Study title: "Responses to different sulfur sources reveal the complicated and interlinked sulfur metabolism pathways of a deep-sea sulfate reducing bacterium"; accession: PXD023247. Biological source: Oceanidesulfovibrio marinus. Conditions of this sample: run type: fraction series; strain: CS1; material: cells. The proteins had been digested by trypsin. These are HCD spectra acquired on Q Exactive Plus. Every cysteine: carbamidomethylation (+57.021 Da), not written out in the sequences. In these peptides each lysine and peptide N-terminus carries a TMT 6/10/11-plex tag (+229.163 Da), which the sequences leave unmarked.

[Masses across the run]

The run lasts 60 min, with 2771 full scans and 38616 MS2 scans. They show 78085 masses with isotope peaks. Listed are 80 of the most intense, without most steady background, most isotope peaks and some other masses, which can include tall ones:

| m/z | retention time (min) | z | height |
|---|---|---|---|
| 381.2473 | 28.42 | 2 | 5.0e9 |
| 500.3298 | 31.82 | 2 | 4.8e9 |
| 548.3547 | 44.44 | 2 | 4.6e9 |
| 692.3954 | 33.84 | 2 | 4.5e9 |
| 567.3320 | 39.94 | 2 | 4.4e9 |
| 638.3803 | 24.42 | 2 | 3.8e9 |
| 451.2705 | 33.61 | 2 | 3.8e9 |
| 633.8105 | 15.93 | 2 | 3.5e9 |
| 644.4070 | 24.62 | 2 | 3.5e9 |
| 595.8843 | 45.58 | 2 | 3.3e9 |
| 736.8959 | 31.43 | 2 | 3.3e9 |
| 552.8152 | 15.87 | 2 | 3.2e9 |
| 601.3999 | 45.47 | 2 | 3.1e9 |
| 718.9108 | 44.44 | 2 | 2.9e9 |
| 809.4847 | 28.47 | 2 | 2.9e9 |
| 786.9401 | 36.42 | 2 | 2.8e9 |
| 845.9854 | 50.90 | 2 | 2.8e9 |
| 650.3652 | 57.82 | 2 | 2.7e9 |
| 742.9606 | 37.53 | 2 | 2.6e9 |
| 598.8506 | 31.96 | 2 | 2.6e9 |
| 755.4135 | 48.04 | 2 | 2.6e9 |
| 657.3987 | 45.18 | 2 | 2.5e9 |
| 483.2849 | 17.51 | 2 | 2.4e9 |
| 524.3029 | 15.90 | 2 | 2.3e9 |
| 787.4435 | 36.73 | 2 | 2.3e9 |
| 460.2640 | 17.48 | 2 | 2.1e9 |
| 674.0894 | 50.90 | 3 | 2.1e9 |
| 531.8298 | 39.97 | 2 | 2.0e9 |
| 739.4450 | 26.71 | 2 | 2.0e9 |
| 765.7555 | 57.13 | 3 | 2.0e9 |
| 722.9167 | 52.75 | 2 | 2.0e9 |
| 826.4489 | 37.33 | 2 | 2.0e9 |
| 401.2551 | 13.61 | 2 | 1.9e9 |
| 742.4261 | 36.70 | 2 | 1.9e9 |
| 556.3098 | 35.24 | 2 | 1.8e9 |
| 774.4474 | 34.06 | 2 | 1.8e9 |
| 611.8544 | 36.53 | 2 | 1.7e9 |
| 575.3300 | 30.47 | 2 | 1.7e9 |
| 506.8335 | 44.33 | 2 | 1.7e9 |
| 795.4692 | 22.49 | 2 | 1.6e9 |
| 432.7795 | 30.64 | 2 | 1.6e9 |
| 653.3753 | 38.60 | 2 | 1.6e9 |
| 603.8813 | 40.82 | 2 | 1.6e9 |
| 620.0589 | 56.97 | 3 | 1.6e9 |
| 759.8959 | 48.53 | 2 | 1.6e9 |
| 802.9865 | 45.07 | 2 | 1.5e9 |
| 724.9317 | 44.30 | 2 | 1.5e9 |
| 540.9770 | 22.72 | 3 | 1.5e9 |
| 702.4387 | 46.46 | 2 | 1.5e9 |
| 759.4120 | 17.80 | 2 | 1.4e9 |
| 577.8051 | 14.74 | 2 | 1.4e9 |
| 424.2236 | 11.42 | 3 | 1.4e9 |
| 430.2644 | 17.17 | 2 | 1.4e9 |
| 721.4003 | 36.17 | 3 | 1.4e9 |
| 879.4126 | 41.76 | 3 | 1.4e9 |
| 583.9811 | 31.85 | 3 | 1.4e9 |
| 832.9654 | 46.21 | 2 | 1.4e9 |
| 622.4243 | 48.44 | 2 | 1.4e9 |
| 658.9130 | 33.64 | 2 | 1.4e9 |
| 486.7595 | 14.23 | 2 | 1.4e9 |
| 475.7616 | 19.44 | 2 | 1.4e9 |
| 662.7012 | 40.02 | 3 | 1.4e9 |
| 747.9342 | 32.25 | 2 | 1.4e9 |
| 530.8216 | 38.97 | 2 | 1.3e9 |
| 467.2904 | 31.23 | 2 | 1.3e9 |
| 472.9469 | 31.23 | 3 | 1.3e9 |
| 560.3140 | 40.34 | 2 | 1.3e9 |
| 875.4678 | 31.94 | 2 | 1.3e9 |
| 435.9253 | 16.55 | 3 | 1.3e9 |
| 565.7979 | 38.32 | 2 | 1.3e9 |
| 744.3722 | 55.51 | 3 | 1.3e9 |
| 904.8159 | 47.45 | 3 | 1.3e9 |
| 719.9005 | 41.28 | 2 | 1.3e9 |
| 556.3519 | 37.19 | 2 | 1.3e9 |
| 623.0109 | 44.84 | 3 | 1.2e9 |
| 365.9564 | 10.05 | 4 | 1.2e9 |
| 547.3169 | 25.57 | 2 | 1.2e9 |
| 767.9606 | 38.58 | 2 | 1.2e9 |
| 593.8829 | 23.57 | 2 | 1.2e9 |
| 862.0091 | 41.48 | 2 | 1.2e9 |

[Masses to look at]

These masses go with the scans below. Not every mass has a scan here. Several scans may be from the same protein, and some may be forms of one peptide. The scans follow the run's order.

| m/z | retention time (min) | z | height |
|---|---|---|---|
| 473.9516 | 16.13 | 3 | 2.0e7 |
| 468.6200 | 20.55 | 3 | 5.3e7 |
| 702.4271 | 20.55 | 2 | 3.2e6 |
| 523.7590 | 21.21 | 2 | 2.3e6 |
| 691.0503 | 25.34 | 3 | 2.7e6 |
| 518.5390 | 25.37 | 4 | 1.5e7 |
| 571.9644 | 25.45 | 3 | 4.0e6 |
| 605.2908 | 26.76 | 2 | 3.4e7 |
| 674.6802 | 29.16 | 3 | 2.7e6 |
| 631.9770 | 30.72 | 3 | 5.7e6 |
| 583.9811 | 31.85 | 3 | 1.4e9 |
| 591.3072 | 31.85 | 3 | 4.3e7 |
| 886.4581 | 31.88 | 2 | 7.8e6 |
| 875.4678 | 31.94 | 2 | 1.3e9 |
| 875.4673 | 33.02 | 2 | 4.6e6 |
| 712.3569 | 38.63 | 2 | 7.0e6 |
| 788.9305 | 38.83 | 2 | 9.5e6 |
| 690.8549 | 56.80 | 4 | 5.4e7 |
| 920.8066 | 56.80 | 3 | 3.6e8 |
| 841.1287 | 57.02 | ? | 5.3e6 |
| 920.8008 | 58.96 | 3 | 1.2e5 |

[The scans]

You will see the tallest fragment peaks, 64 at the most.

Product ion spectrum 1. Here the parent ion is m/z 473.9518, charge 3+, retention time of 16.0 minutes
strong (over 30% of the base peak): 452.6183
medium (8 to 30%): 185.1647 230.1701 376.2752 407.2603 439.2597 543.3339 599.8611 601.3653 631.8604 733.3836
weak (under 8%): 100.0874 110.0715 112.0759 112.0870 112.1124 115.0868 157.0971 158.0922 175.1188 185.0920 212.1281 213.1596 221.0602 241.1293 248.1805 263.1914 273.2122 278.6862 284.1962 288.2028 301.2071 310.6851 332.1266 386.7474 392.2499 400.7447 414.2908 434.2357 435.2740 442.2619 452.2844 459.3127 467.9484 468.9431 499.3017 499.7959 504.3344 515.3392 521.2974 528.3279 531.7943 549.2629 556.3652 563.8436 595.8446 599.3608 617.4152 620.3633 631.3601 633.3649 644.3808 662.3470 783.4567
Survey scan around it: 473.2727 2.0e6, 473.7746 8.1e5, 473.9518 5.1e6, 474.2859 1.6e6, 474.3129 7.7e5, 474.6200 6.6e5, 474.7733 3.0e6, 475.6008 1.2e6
Sequence: ALETRPM(ox)K (99%)
Protein: sulfate adenylyltransferase (sat, A0A6P1ZKR7)
Fragment matches: 112.0870 -> imm(R-NH3), 230.1701 -> tag ion, 273.2122 -> a1, 278.6862 -> y3-CH4SO(2+), 301.2071 -> b1, 310.6851 -> y3(2+), 376.2752 -> y1, 400.7447 -> b5(2+), 407.2603 -> y5-CH4SO(2+), 414.2908 -> b2, 439.2597 -> y5(2+), 452.6183 -> precursor-CH4SO(3+), 459.3127 -> y2-CH4SO, 467.9484 -> precursor-H2O(3+), 515.3392 -> a3, 543.3339 -> b3, 556.3652 -> y3-CH4SO, 620.3633 -> y3, 644.3808 -> b4, 783.4567 -> b5-NH3

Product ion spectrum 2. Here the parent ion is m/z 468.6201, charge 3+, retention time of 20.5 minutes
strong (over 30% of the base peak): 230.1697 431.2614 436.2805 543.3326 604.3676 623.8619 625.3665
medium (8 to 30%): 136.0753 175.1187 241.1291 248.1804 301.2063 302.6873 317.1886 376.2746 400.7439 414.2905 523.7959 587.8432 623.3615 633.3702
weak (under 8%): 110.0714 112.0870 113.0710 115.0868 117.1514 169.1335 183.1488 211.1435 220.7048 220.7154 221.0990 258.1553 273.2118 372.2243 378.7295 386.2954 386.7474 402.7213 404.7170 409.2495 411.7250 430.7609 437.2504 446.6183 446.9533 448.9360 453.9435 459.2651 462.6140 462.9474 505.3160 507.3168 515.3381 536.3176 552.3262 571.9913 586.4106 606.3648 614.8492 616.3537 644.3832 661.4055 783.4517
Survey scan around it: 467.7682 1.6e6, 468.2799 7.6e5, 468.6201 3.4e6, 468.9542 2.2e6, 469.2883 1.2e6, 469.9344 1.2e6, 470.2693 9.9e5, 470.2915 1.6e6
Compared with scan 1, this peptide measures about 16.00 Da lighter. Recurring here: that scan's b1, b2, b3, b4, b5(2+) and y1. Moved by the same mass, divided by the ion's charge: that scan's y3 to 604.3676, y3(2+) to 302.6873, y5(2+) to 431.2614.
Sequence: ALETRPMK (99%)
Protein: sulfate adenylyltransferase (sat, A0A6P1ZKR7)
Fragment matches: 112.0870 -> imm(R-NH3), 230.1697 -> tag ion, 258.1553 -> internal TR, 273.2118 -> a1, 301.2063 -> b1, 302.6873 -> y3(2+), 372.2243 -> y4-NH3(2+), 376.2746 -> y1, 386.2954 -> a2, 400.7439 -> b5(2+), 414.2905 -> b2, 431.2614 -> y5(2+), 462.6140 -> precursor-H2O(3+), 462.9474 -> precursor-NH3(3+), 507.3168 -> y2, 515.3381 -> a3, 543.3326 -> b3, 552.3262 -> y7(2+), 604.3676 -> y3, 644.3832 -> b4, 783.4517 -> b5-NH3

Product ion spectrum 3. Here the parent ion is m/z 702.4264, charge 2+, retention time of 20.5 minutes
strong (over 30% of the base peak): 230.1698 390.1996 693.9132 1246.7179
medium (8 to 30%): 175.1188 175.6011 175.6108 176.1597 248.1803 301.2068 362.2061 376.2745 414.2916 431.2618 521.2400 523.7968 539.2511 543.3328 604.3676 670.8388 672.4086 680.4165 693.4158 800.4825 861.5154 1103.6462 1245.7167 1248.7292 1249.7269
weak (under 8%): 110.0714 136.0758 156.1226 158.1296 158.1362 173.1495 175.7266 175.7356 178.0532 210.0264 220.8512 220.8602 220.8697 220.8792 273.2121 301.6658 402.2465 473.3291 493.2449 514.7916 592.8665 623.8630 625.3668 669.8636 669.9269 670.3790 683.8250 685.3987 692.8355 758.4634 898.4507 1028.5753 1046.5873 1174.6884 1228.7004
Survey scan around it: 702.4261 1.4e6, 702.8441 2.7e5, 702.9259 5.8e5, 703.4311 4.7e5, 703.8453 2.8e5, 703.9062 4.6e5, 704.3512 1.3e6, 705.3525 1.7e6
The same neutral mass as scan 2, at another charge and at about the same time. Shared peaks include that scan's b1, b2, b3, y1, y3 and y5(2+).
Sequence: ALETRPMK (85%)
Protein: sulfate adenylyltransferase (sat, A0A6P1ZKR7)
Fragment matches: 230.1698 -> tag ion, 273.2121 -> a1, 301.2068 -> b1, 376.2745 -> y1, 414.2916 -> b2, 431.2618 -> y5(2+), 514.7916 -> b7(2+), 543.3328 -> b3, 604.3676 -> y3, 693.4158 -> precursor-H2O(2+), 693.9132 -> precursor-NH3(2+), 800.4825 -> b5, 861.5154 -> y5, 1028.5753 -> b7, 1103.6462 -> y7

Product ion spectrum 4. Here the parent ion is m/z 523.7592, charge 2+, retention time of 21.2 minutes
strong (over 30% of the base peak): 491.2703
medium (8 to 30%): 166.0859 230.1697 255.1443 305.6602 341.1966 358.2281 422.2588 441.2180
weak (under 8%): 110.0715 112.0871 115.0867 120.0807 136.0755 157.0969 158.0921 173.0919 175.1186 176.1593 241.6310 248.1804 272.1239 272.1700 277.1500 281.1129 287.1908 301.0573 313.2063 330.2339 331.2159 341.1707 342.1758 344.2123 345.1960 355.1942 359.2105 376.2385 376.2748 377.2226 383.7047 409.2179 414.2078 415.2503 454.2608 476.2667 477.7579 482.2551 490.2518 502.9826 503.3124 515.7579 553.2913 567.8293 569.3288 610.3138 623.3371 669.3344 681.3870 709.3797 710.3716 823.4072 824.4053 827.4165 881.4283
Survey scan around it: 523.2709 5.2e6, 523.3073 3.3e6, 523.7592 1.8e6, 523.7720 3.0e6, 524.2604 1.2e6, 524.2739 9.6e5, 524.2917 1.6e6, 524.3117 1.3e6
Sequence: DHAGVGDF (99%)
Protein: sulfate adenylyltransferase (sat, A0A6P1ZKR7)
Fragment matches: 110.0715 -> imm(H), 120.0807 -> imm(F), 166.0859 -> y1, 230.1697 -> tag ion, 272.1239 -> internal VGD, 281.1129 -> y2, 305.6602 -> b4(2+), 345.1960 -> b1, 355.1942 -> b5(2+), 383.7047 -> b6(2+), 441.2180 -> b7(2+), 454.2608 -> a2, 482.2551 -> b2, 553.2913 -> b3, 610.3138 -> b4, 681.3870 -> a5, 709.3797 -> b5, 881.4283 -> b7

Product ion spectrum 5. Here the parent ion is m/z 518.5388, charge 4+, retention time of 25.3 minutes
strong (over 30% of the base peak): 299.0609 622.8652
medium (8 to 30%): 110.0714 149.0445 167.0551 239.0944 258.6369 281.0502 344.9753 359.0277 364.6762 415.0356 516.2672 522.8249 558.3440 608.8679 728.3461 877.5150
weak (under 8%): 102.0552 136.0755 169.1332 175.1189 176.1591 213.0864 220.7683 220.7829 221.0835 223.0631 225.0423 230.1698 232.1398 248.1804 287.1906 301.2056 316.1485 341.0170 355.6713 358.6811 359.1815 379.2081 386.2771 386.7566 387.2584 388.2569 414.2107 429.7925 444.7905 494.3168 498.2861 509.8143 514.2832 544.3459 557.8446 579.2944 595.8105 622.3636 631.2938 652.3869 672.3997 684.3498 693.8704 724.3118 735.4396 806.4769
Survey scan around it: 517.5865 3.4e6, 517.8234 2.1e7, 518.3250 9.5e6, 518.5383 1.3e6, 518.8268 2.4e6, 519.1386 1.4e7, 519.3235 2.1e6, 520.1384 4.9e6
Sequence: KALSEGAEVPDHFGR (99%)
Protein: sulfate adenylyltransferase (sat, A0A6P1ZKR7)
Fragment matches: 102.0552 -> imm(E), 110.0714 -> imm(H), 175.1189 -> y1, 230.1698 -> tag ion, 232.1398 -> y2, 258.6369 -> y4(2+), 316.1485 -> y5(2+), 355.6713 -> y6-H2O(2+), 364.6762 -> y6(2+), 379.2081 -> y3, 386.2771 -> b3(2+), 414.2107 -> y7(2+), 429.7925 -> b4(2+), 494.3168 -> b5(2+), 514.2832 -> precursor-NH3(4+), 516.2672 -> y4, 522.8249 -> b6(2+), 558.3440 -> b7(2+), 622.8652 -> b8(2+), 631.2938 -> y5, 672.3997 -> b9(2+), 728.3461 -> y6

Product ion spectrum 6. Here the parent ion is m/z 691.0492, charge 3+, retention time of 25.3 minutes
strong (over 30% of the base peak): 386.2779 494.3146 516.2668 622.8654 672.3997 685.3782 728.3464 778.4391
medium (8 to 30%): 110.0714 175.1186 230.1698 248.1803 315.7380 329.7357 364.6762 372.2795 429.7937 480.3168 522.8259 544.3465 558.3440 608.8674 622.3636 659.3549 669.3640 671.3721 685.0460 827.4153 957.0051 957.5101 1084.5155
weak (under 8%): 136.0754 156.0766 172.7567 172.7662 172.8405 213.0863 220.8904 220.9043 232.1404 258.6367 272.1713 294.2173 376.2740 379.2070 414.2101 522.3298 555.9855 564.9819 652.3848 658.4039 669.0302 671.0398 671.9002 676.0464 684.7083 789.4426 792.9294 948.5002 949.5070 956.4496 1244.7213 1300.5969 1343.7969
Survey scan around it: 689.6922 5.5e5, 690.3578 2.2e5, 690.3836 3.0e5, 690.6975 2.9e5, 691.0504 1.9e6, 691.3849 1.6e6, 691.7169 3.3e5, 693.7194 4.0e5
Same neutral mass as scan 5, in a different charge state and at about the same time. Shared peaks include that scan's y1, y2, y3, y4, y4(2+), y6, y6(2+) and y7(2+).
Sequence: KALSEGAEVPDHFGR (99%)
Protein: sulfate adenylyltransferase (sat, A0A6P1ZKR7)
Fragment matches: 110.0714 -> imm(H), 175.1186 -> y1, 213.0863 -> internal PD, 230.1698 -> tag ion, 232.1404 -> y2, 258.6367 -> y4(2+), 294.2173 -> b1(2+), 329.7357 -> b2(2+), 364.6762 -> y6(2+), 379.2070 -> y3, 386.2779 -> b3(2+), 414.2101 -> y7(2+), 429.7937 -> b4(2+), 494.3146 -> b5(2+), 516.2668 -> y4, 522.8259 -> b6(2+), 558.3440 -> b7(2+), 622.8654 -> b8(2+), 672.3997 -> b9(2+), 685.0460 -> precursor-H2O(3+), 685.3782 -> precursor-NH3(3+), 728.3464 -> y6, 778.4391 -> b11(2+), 827.4153 -> y7, 956.4496 -> y8, 1084.5155 -> y10, 1244.7213 -> b8, 1300.5969 -> y12, 1343.7969 -> b9

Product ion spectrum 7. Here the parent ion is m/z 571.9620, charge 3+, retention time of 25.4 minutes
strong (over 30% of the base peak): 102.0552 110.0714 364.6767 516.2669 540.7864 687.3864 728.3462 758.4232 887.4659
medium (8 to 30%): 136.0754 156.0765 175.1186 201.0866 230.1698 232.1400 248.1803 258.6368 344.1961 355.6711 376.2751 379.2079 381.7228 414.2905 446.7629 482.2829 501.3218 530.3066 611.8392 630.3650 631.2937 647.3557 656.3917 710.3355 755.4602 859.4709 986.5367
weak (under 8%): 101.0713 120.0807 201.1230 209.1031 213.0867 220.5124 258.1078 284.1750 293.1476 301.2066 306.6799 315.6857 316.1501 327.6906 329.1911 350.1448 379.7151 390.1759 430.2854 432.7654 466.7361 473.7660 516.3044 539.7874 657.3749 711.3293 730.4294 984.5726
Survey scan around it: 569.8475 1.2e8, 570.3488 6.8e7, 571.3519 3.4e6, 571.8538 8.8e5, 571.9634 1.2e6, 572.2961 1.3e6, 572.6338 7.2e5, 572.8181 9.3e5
Relative to scan 6, this peptide measures about 357.26 Da lighter. The peaks in common include that scan's y1, y2, y3, y4, y4(2+), y6 and y6(2+). Shifted by that mass: scan 6's b8 to 887.4659 (b7 here), b9 to 986.5367 (b8 here).
Sequence: ALSEGAEVPDHFGR (99%)
Protein: sulfate adenylyltransferase (sat, A0A6P1ZKR7)
Fragment matches: 102.0552 -> imm(E), 110.0714 -> imm(H), 120.0807 -> imm(F), 175.1186 -> y1, 201.0866 -> internal AE, 201.1230 -> internal LS, 213.0867 -> internal PD, 230.1698 -> tag ion, 232.1400 -> y2, 258.1078 -> internal EGA, 258.6368 -> y4(2+), 301.2066 -> b1, 316.1501 -> y5(2+), 350.1448 -> internal PDH, 355.6711 -> y6-H2O(2+), 364.6767 -> y6(2+), 379.2079 -> y3, 414.2905 -> b2, 501.3218 -> b3, 516.2669 -> y4, 630.3650 -> b4, 631.2937 -> y5, 687.3864 -> b5, 710.3355 -> y6-H2O, 728.3462 -> y6, 730.4294 -> a6, 758.4232 -> b6, 859.4709 -> a7, 887.4659 -> b7, 986.5367 -> b8

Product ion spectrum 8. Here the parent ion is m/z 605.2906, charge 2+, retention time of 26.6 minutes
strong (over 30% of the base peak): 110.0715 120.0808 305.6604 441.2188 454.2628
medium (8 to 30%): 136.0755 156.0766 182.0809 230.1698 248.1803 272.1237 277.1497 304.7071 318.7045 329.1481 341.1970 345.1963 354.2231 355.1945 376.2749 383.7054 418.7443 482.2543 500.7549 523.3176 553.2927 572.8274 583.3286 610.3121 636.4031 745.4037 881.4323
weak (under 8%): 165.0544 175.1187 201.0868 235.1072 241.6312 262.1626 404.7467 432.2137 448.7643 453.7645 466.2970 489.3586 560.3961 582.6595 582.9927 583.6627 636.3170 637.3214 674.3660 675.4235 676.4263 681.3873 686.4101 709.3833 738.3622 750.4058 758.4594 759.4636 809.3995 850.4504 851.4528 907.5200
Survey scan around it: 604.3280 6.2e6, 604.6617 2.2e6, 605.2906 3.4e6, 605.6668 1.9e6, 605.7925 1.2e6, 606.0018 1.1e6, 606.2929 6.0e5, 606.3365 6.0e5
Compared with scan 4, the neutral mass is about 163.06 Da heavier. Recurring here: scan 4's b3, b4, b4(2+), b5, b5(2+), b6(2+), b7 and b7(2+). Shifted by that mass: scan 4's y1 to 329.1481 (y2 here).
Sequence: DHAGVGDFY (99%)
Protein: sulfate adenylyltransferase (sat, A0A6P1ZKR7)
Fragment matches: 110.0715 -> imm(H), 120.0808 -> imm(F), 136.0755 -> imm(Y), 182.0809 -> y1, 230.1698 -> tag ion, 272.1237 -> internal VGD, 305.6604 -> b4(2+), 329.1481 -> y2, 345.1963 -> b1, 355.1945 -> b5(2+), 383.7054 -> b6(2+), 432.2137 -> b7-H2O(2+), 441.2188 -> b7(2+), 454.2628 -> a2, 482.2543 -> b2, 553.2927 -> b3, 610.3121 -> b4, 681.3873 -> a5, 709.3833 -> b5, 881.4323 -> b7

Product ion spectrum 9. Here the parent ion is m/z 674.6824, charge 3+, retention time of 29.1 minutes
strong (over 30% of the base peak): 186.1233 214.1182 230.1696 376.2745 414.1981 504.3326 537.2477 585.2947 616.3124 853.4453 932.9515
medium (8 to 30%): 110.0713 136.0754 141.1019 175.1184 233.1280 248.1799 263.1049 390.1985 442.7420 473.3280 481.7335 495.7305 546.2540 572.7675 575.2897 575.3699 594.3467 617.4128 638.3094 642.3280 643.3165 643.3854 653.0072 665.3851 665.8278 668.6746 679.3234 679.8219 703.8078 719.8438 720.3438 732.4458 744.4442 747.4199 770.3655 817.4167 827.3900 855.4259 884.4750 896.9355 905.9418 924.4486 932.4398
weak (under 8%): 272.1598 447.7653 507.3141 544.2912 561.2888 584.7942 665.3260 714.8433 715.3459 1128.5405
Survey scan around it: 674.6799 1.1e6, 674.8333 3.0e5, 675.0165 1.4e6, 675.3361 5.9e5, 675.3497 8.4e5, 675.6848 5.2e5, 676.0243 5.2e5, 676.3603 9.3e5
Sequence: CFKCDGMASMK (99%)
Protein: sulfate adenylyltransferase (sat, A0A6P1ZKR7)
Fragment matches: 230.1696 -> tag ion, 376.2745 -> y1, 390.1985 -> b1, 447.7653 -> b3(2+), 507.3141 -> y2, 585.2947 -> b5(2+), 594.3467 -> y3, 665.3851 -> y4, 668.6746 -> precursor-H2O(3+), 679.3234 -> b7(2+), 679.8219 -> b7(2+) 13C, 714.8433 -> b8(2+), 715.3459 -> b8(2+) 13C, 853.4453 -> y6

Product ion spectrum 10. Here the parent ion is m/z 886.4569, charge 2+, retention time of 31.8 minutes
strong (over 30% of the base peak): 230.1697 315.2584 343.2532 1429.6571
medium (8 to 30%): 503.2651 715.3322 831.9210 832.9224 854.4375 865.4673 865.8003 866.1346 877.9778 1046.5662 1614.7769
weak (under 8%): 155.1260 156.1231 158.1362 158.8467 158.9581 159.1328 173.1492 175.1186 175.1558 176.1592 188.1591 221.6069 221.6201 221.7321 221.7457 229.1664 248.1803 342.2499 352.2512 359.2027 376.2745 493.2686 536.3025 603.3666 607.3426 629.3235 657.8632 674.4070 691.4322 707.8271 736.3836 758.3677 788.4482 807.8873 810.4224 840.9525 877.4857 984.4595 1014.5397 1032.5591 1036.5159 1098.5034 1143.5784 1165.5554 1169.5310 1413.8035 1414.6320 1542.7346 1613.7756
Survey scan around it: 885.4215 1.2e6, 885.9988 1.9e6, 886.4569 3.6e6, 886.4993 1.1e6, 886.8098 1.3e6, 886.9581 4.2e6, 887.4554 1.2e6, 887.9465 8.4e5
Sequence: IPYANPEEACK and a sodium ion in place of a proton (+21.982 Da), position not fixed by the fragments (90%)
Protein: sulfate adenylyltransferase (sat, A0A6P1ZKR7)
Fragment matches: 230.1697 -> tag ion, 315.2584 -> a1, 343.2532 -> b1, 376.2745 -> y1, 536.3025 -> y2, 603.3666 -> b3, 607.3426 -> y3, 674.4070 -> b4, 715.3322 -> y10(2+), 758.3677 -> y4, 788.4482 -> b5, 984.4595 -> y6, 1014.5397 -> b7, 1098.5034 -> y7, 1165.5554 -> b8, 1169.5310 -> y8, 1429.6571 -> y10

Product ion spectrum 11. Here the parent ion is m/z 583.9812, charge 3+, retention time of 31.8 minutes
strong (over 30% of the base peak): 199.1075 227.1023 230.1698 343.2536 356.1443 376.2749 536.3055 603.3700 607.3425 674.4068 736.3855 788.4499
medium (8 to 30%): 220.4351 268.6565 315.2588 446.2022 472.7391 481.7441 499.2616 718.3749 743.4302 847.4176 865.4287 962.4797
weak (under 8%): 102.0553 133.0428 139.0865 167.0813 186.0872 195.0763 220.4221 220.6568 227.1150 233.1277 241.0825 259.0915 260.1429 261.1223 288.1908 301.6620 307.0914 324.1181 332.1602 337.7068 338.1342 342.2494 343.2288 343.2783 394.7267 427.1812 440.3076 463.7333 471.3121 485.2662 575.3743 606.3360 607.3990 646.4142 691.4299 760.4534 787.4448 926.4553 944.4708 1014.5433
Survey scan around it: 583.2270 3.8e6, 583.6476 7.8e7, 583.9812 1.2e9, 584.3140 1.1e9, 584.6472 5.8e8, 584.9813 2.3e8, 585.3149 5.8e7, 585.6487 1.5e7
Relative to scan 10, the neutral mass is about 21.98 Da lighter. Shared peaks include that scan's b1, b3, b4, b5, b7, y1, y2 and y3. Shifted by that mass: that scan's y4 to 736.3855, y6 to 962.4797.
Sequence: IPYANPEEACK (99%)
Protein: sulfate adenylyltransferase (sat, A0A6P1ZKR7)
Fragment matches: 102.0553 -> imm(E), 133.0428 -> imm(C(cam)), 186.0872 -> internal AN, 199.1075 -> internal PE-CO, 227.1023 -> internal PE, 230.1698 -> tag ion, 233.1277 -> internal PY-CO, 241.0825 -> internal EE-H2O, 259.0915 -> internal EE, 260.1429 -> y2-NH3(2+), 261.1223 -> internal PY, 268.6565 -> y2(2+), 315.2588 -> a1, 332.1602 -> internal PYA, 338.1342 -> internal PEE-H2O, 343.2536 -> b1, 356.1443 -> internal PEE, 376.2749 -> y1, 427.1812 -> internal PEEA, 440.3076 -> b2, 446.2022 -> internal PYAN, 472.7391 -> y6-H2O(2+), 481.7441 -> y6(2+), 536.3055 -> y2, 575.3743 -> a3, 603.3700 -> b3, 607.3425 -> y3, 646.4142 -> a4, 674.4068 -> b4, 718.3749 -> y4-H2O, 736.3855 -> y4, 760.4534 -> a5, 788.4499 -> b5, 847.4176 -> y5-H2O, 865.4287 -> y5, 944.4708 -> y6-H2O, 962.4797 -> y6, 1014.5433 -> b7

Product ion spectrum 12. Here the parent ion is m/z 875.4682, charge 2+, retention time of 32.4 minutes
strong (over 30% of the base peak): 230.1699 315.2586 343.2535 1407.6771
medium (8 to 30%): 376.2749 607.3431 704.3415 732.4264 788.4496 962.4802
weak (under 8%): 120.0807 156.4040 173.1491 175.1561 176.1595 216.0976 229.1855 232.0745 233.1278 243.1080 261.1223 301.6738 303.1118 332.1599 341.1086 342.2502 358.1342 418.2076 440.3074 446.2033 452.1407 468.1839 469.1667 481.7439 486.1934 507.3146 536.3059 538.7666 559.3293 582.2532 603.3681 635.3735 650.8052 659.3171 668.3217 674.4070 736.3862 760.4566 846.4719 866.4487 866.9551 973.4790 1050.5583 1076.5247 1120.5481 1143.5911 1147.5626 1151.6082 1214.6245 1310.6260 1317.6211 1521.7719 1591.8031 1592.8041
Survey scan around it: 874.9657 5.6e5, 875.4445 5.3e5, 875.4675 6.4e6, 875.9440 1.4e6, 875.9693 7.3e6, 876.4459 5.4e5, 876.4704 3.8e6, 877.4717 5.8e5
Same neutral mass as scan 11, in a different charge state. Recurring here: scan 11's b4, b5, y1, y2, y3, y4, y6 and y6(2+).
Sequence: IPYANPEEACK (99%)
Protein: sulfate adenylyltransferase (sat, A0A6P1ZKR7)
Fragment matches: 230.1699 -> tag ion, 232.0745 -> internal AC, 233.1278 -> internal PY-CO, 261.1223 -> internal PY, 315.2586 -> a1, 332.1599 -> internal PYA, 343.2535 -> b1, 376.2749 -> y1, 440.3074 -> b2, 446.2033 -> internal PYAN, 481.7439 -> y6(2+), 536.3059 -> y2, 538.7666 -> y7(2+), 603.3681 -> b3, 607.3431 -> y3, 674.4070 -> b4, 704.3415 -> y10(2+), 736.3862 -> y4, 760.4566 -> a5, 788.4496 -> b5, 866.9551 -> precursor-NH3(2+), 962.4802 -> y6, 1076.5247 -> y7, 1143.5911 -> b8, 1147.5626 -> y8, 1214.6245 -> b9, 1310.6260 -> y9, 1407.6771 -> y10

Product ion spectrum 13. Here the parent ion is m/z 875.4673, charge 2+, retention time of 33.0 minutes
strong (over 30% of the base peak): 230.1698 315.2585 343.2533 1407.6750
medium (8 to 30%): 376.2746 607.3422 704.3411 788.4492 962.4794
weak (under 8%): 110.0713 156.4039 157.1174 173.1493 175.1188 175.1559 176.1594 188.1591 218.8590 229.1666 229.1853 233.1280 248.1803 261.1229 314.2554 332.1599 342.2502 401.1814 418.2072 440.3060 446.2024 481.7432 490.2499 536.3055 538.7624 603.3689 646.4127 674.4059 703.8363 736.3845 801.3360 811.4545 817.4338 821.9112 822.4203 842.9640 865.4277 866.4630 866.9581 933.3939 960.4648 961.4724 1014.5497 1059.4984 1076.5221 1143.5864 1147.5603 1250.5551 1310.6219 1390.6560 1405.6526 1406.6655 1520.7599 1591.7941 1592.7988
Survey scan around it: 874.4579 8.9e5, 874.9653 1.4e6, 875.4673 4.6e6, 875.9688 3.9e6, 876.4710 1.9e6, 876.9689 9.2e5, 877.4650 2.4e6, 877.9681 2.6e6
Same neutral mass as scan 11, in a different charge state. Recurring here: that scan's b7, y1, y2, y3, y4, y5, y6 and y6(2+).
Sequence: IPYANPEEACK (99%)
Protein: sulfate adenylyltransferase (sat, A0A6P1ZKR7)
Fragment matches: 230.1698 -> tag ion, 233.1280 -> internal PY-CO, 261.1229 -> internal PY, 315.2585 -> a1, 332.1599 -> internal PYA, 343.2533 -> b1, 376.2746 -> y1, 440.3060 -> b2, 446.2024 -> internal PYAN, 481.7432 -> y6(2+), 536.3055 -> y2, 538.7624 -> y7(2+), 603.3689 -> b3, 607.3422 -> y3, 646.4127 -> a4, 674.4059 -> b4, 704.3411 -> y10(2+), 736.3845 -> y4, 788.4492 -> b5, 865.4277 -> y5, 866.4630 -> precursor-H2O(2+), 866.9581 -> precursor-NH3(2+), 962.4794 -> y6, 1014.5497 -> b7, 1059.4984 -> y7-NH3, 1076.5221 -> y7, 1143.5864 -> b8, 1147.5603 -> y8, 1310.6219 -> y9, 1390.6560 -> y10-NH3, 1407.6750 -> y10

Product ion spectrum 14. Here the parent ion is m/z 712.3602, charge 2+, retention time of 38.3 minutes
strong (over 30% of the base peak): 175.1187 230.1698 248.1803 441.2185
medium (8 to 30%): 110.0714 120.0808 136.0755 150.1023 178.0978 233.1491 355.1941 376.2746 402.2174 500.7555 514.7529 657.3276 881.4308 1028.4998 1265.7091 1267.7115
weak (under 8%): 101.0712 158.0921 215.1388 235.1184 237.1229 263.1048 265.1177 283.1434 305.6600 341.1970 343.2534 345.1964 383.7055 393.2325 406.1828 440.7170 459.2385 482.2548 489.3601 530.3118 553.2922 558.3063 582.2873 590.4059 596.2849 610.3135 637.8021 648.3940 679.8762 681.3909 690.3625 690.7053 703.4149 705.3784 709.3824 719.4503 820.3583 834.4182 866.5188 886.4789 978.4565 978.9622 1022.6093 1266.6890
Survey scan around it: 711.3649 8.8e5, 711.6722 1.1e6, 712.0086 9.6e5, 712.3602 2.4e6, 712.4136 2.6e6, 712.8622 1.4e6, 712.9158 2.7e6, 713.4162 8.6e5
Compared with scan 8, this peptide measures about 214.14 Da heavier. Shared peaks include that scan's b2, b3, b4, b5, b5(2+), b6(2+), b7 and b7(2+).
Sequence: DHAGVGDFYTL (99%)
Protein: sulfate adenylyltransferase (sat, A0A6P1ZKR7)
Fragment matches: 110.0714 -> imm(H), 120.0808 -> imm(F), 136.0755 -> imm(Y), 215.1388 -> y2-H2O, 230.1698 -> tag ion, 233.1491 -> y2, 237.1229 -> internal YT-CO, 265.1177 -> internal YT, 345.1964 -> b1, 355.1941 -> b5(2+), 383.7055 -> b6(2+), 441.2185 -> b7(2+), 482.2548 -> b2, 514.7529 -> b8(2+), 553.2922 -> b3, 596.2849 -> b9(2+), 610.3135 -> b4, 637.8021 -> b10-H2O(2+), 681.3909 -> a5, 709.3824 -> b5, 881.4308 -> b7, 1028.4998 -> b8

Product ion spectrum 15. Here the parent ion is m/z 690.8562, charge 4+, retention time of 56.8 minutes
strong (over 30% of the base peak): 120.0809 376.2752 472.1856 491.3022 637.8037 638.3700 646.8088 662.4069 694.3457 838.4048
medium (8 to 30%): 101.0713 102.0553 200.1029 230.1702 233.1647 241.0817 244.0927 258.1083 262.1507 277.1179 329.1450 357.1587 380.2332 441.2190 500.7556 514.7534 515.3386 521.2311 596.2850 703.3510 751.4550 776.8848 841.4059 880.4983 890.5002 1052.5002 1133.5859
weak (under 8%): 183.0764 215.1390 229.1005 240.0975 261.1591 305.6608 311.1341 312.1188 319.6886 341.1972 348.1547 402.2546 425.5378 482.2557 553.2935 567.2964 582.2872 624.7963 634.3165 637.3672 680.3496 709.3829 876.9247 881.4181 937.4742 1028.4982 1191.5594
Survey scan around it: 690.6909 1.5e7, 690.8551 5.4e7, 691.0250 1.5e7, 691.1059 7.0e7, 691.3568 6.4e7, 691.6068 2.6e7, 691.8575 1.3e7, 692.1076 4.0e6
Compared with scan 14, this peptide measures about 1336.69 Da heavier. Shared peaks include scan 14's b2, b3, b5, b7(2+), b8, b8(2+) and b9(2+).
Sequence: DHAGVGDFYTLFEAQEIFDK (99%)
Protein: sulfate adenylyltransferase (sat, A0A6P1ZKR7)
Fragment matches: 101.0713 -> imm(Q), 102.0553 -> imm(E), 120.0809 -> imm(F), 200.1029 -> internal AQ, 215.1390 -> internal TL, 230.1702 -> tag ion, 233.1647 -> internal LF-CO, 240.0975 -> internal QE-H2O, 258.1083 -> internal QE, 261.1591 -> internal LF, 277.1179 -> internal FE, 305.6608 -> b4(2+), 311.1341 -> internal EAQ-H2O, 319.6886 -> y3(2+), 329.1450 -> internal EAQ, 348.1547 -> internal FEA, 376.2752 -> y1, 441.2190 -> b7(2+), 482.2557 -> b2, 491.3022 -> y2, 514.7534 -> b8(2+), 553.2935 -> b3, 596.2850 -> b9(2+), 637.8037 -> b10-H2O(2+), 638.3700 -> y3, 646.8088 -> b10(2+), 694.3457 -> b11-H2O(2+), 703.3510 -> b11(2+), 709.3829 -> b5, 751.4550 -> y4, 776.8848 -> b12(2+), 841.4059 -> b13(2+), 876.9247 -> b14(2+), 880.4983 -> y5, 1028.4982 -> b8, 1191.5594 -> b9
Probable second peptide in the scan: TALFPMQDVFGLGSDSR [z=3] - 262.1507 -> y2, 402.2546 -> b2, 515.3386 -> b3, 521.2311 -> y5, 634.3165 -> y6, 662.4069 -> b4, 838.4048 -> y8, 890.5002 -> b6, 937.4742 -> y9, 1052.5002 -> y10, 1133.5859 -> b8

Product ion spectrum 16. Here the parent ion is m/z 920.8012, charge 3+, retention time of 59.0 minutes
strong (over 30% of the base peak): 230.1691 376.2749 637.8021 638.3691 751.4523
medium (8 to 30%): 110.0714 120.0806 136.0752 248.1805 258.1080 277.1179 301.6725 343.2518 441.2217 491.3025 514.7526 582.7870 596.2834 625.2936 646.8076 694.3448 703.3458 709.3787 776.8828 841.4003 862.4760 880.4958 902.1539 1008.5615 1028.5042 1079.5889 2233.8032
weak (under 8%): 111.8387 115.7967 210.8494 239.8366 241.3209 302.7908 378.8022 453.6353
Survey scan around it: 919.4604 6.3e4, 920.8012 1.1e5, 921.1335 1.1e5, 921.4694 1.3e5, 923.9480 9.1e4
Same neutral mass as scan 15, at another charge, but 2 min later. The peaks in common include that scan's b11(2+), b12(2+), b13(2+), y1, y2, y3, y4 and y5.
Sequence: DHAGVGDFYTLFEAQEIFDK (99%)
Protein: sulfate adenylyltransferase (sat, A0A6P1ZKR7)
Fragment matches: 110.0714 -> imm(H), 120.0806 -> imm(F), 136.0752 -> imm(Y), 230.1691 -> tag ion, 258.1080 -> internal QE, 277.1179 -> internal FE, 376.2749 -> y1, 441.2217 -> b7(2+), 491.3025 -> y2, 514.7526 -> b8(2+), 596.2834 -> b9(2+), 637.8021 -> b10-H2O(2+), 638.3691 -> y3, 646.8076 -> b10(2+), 694.3448 -> b11-H2O(2+), 703.3458 -> b11(2+), 709.3787 -> b5, 751.4523 -> y4, 776.8828 -> b12(2+), 841.4003 -> b13(2+), 880.4958 -> y5, 1008.5615 -> y6, 1028.5042 -> b8, 1079.5889 -> y7

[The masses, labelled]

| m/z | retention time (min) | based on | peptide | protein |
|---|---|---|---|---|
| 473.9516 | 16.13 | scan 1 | ALETRPM(ox)K | sat |
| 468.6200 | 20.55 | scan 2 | ALETRPMK | sat |
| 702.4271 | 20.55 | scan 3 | ALETRPMK | sat |
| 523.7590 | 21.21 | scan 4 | DHAGVGDF | sat |
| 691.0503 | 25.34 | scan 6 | KALSEGAEVPDHFGR | sat |
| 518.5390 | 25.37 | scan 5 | KALSEGAEVPDHFGR | sat |
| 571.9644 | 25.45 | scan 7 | ALSEGAEVPDHFGR | sat |
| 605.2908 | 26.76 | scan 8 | DHAGVGDFY | sat |
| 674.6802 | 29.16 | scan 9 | CFKCDGMASMK | sat |
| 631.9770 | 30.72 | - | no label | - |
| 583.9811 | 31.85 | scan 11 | IPYANPEEACK | sat |
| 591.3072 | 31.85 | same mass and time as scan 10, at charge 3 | IPYANPEEACK plus a sodium ion in place of a proton (+21.982 Da), site not determined | sat |
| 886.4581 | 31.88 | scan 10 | IPYANPEEACK and a sodium ion in place of a proton (+21.982 Da), position not fixed by the fragments | sat |
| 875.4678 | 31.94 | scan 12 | IPYANPEEACK | sat |
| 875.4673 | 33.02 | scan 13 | IPYANPEEACK | sat |
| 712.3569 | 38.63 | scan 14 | DHAGVGDFYTL | sat |
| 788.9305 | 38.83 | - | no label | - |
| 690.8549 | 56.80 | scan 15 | DHAGVGDFYTLFEAQEIFDK | sat |
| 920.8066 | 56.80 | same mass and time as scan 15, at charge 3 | DHAGVGDFYTLFEAQEIFDK | sat |
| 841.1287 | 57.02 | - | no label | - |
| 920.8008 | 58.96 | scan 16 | DHAGVGDFYTLFEAQEIFDK | sat |

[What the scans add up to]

- Scans 1, 2, 3, 4, 5, 6, 7, 8, 9, 10, 11, 12, 13, 14, 15 and 16: 9 peptides of sulfate adenylyltransferase (sat, A0A6P1ZKR7). These scans cover residues 304-334, 339-346, 353-363 and 382-396 of its 428 residues.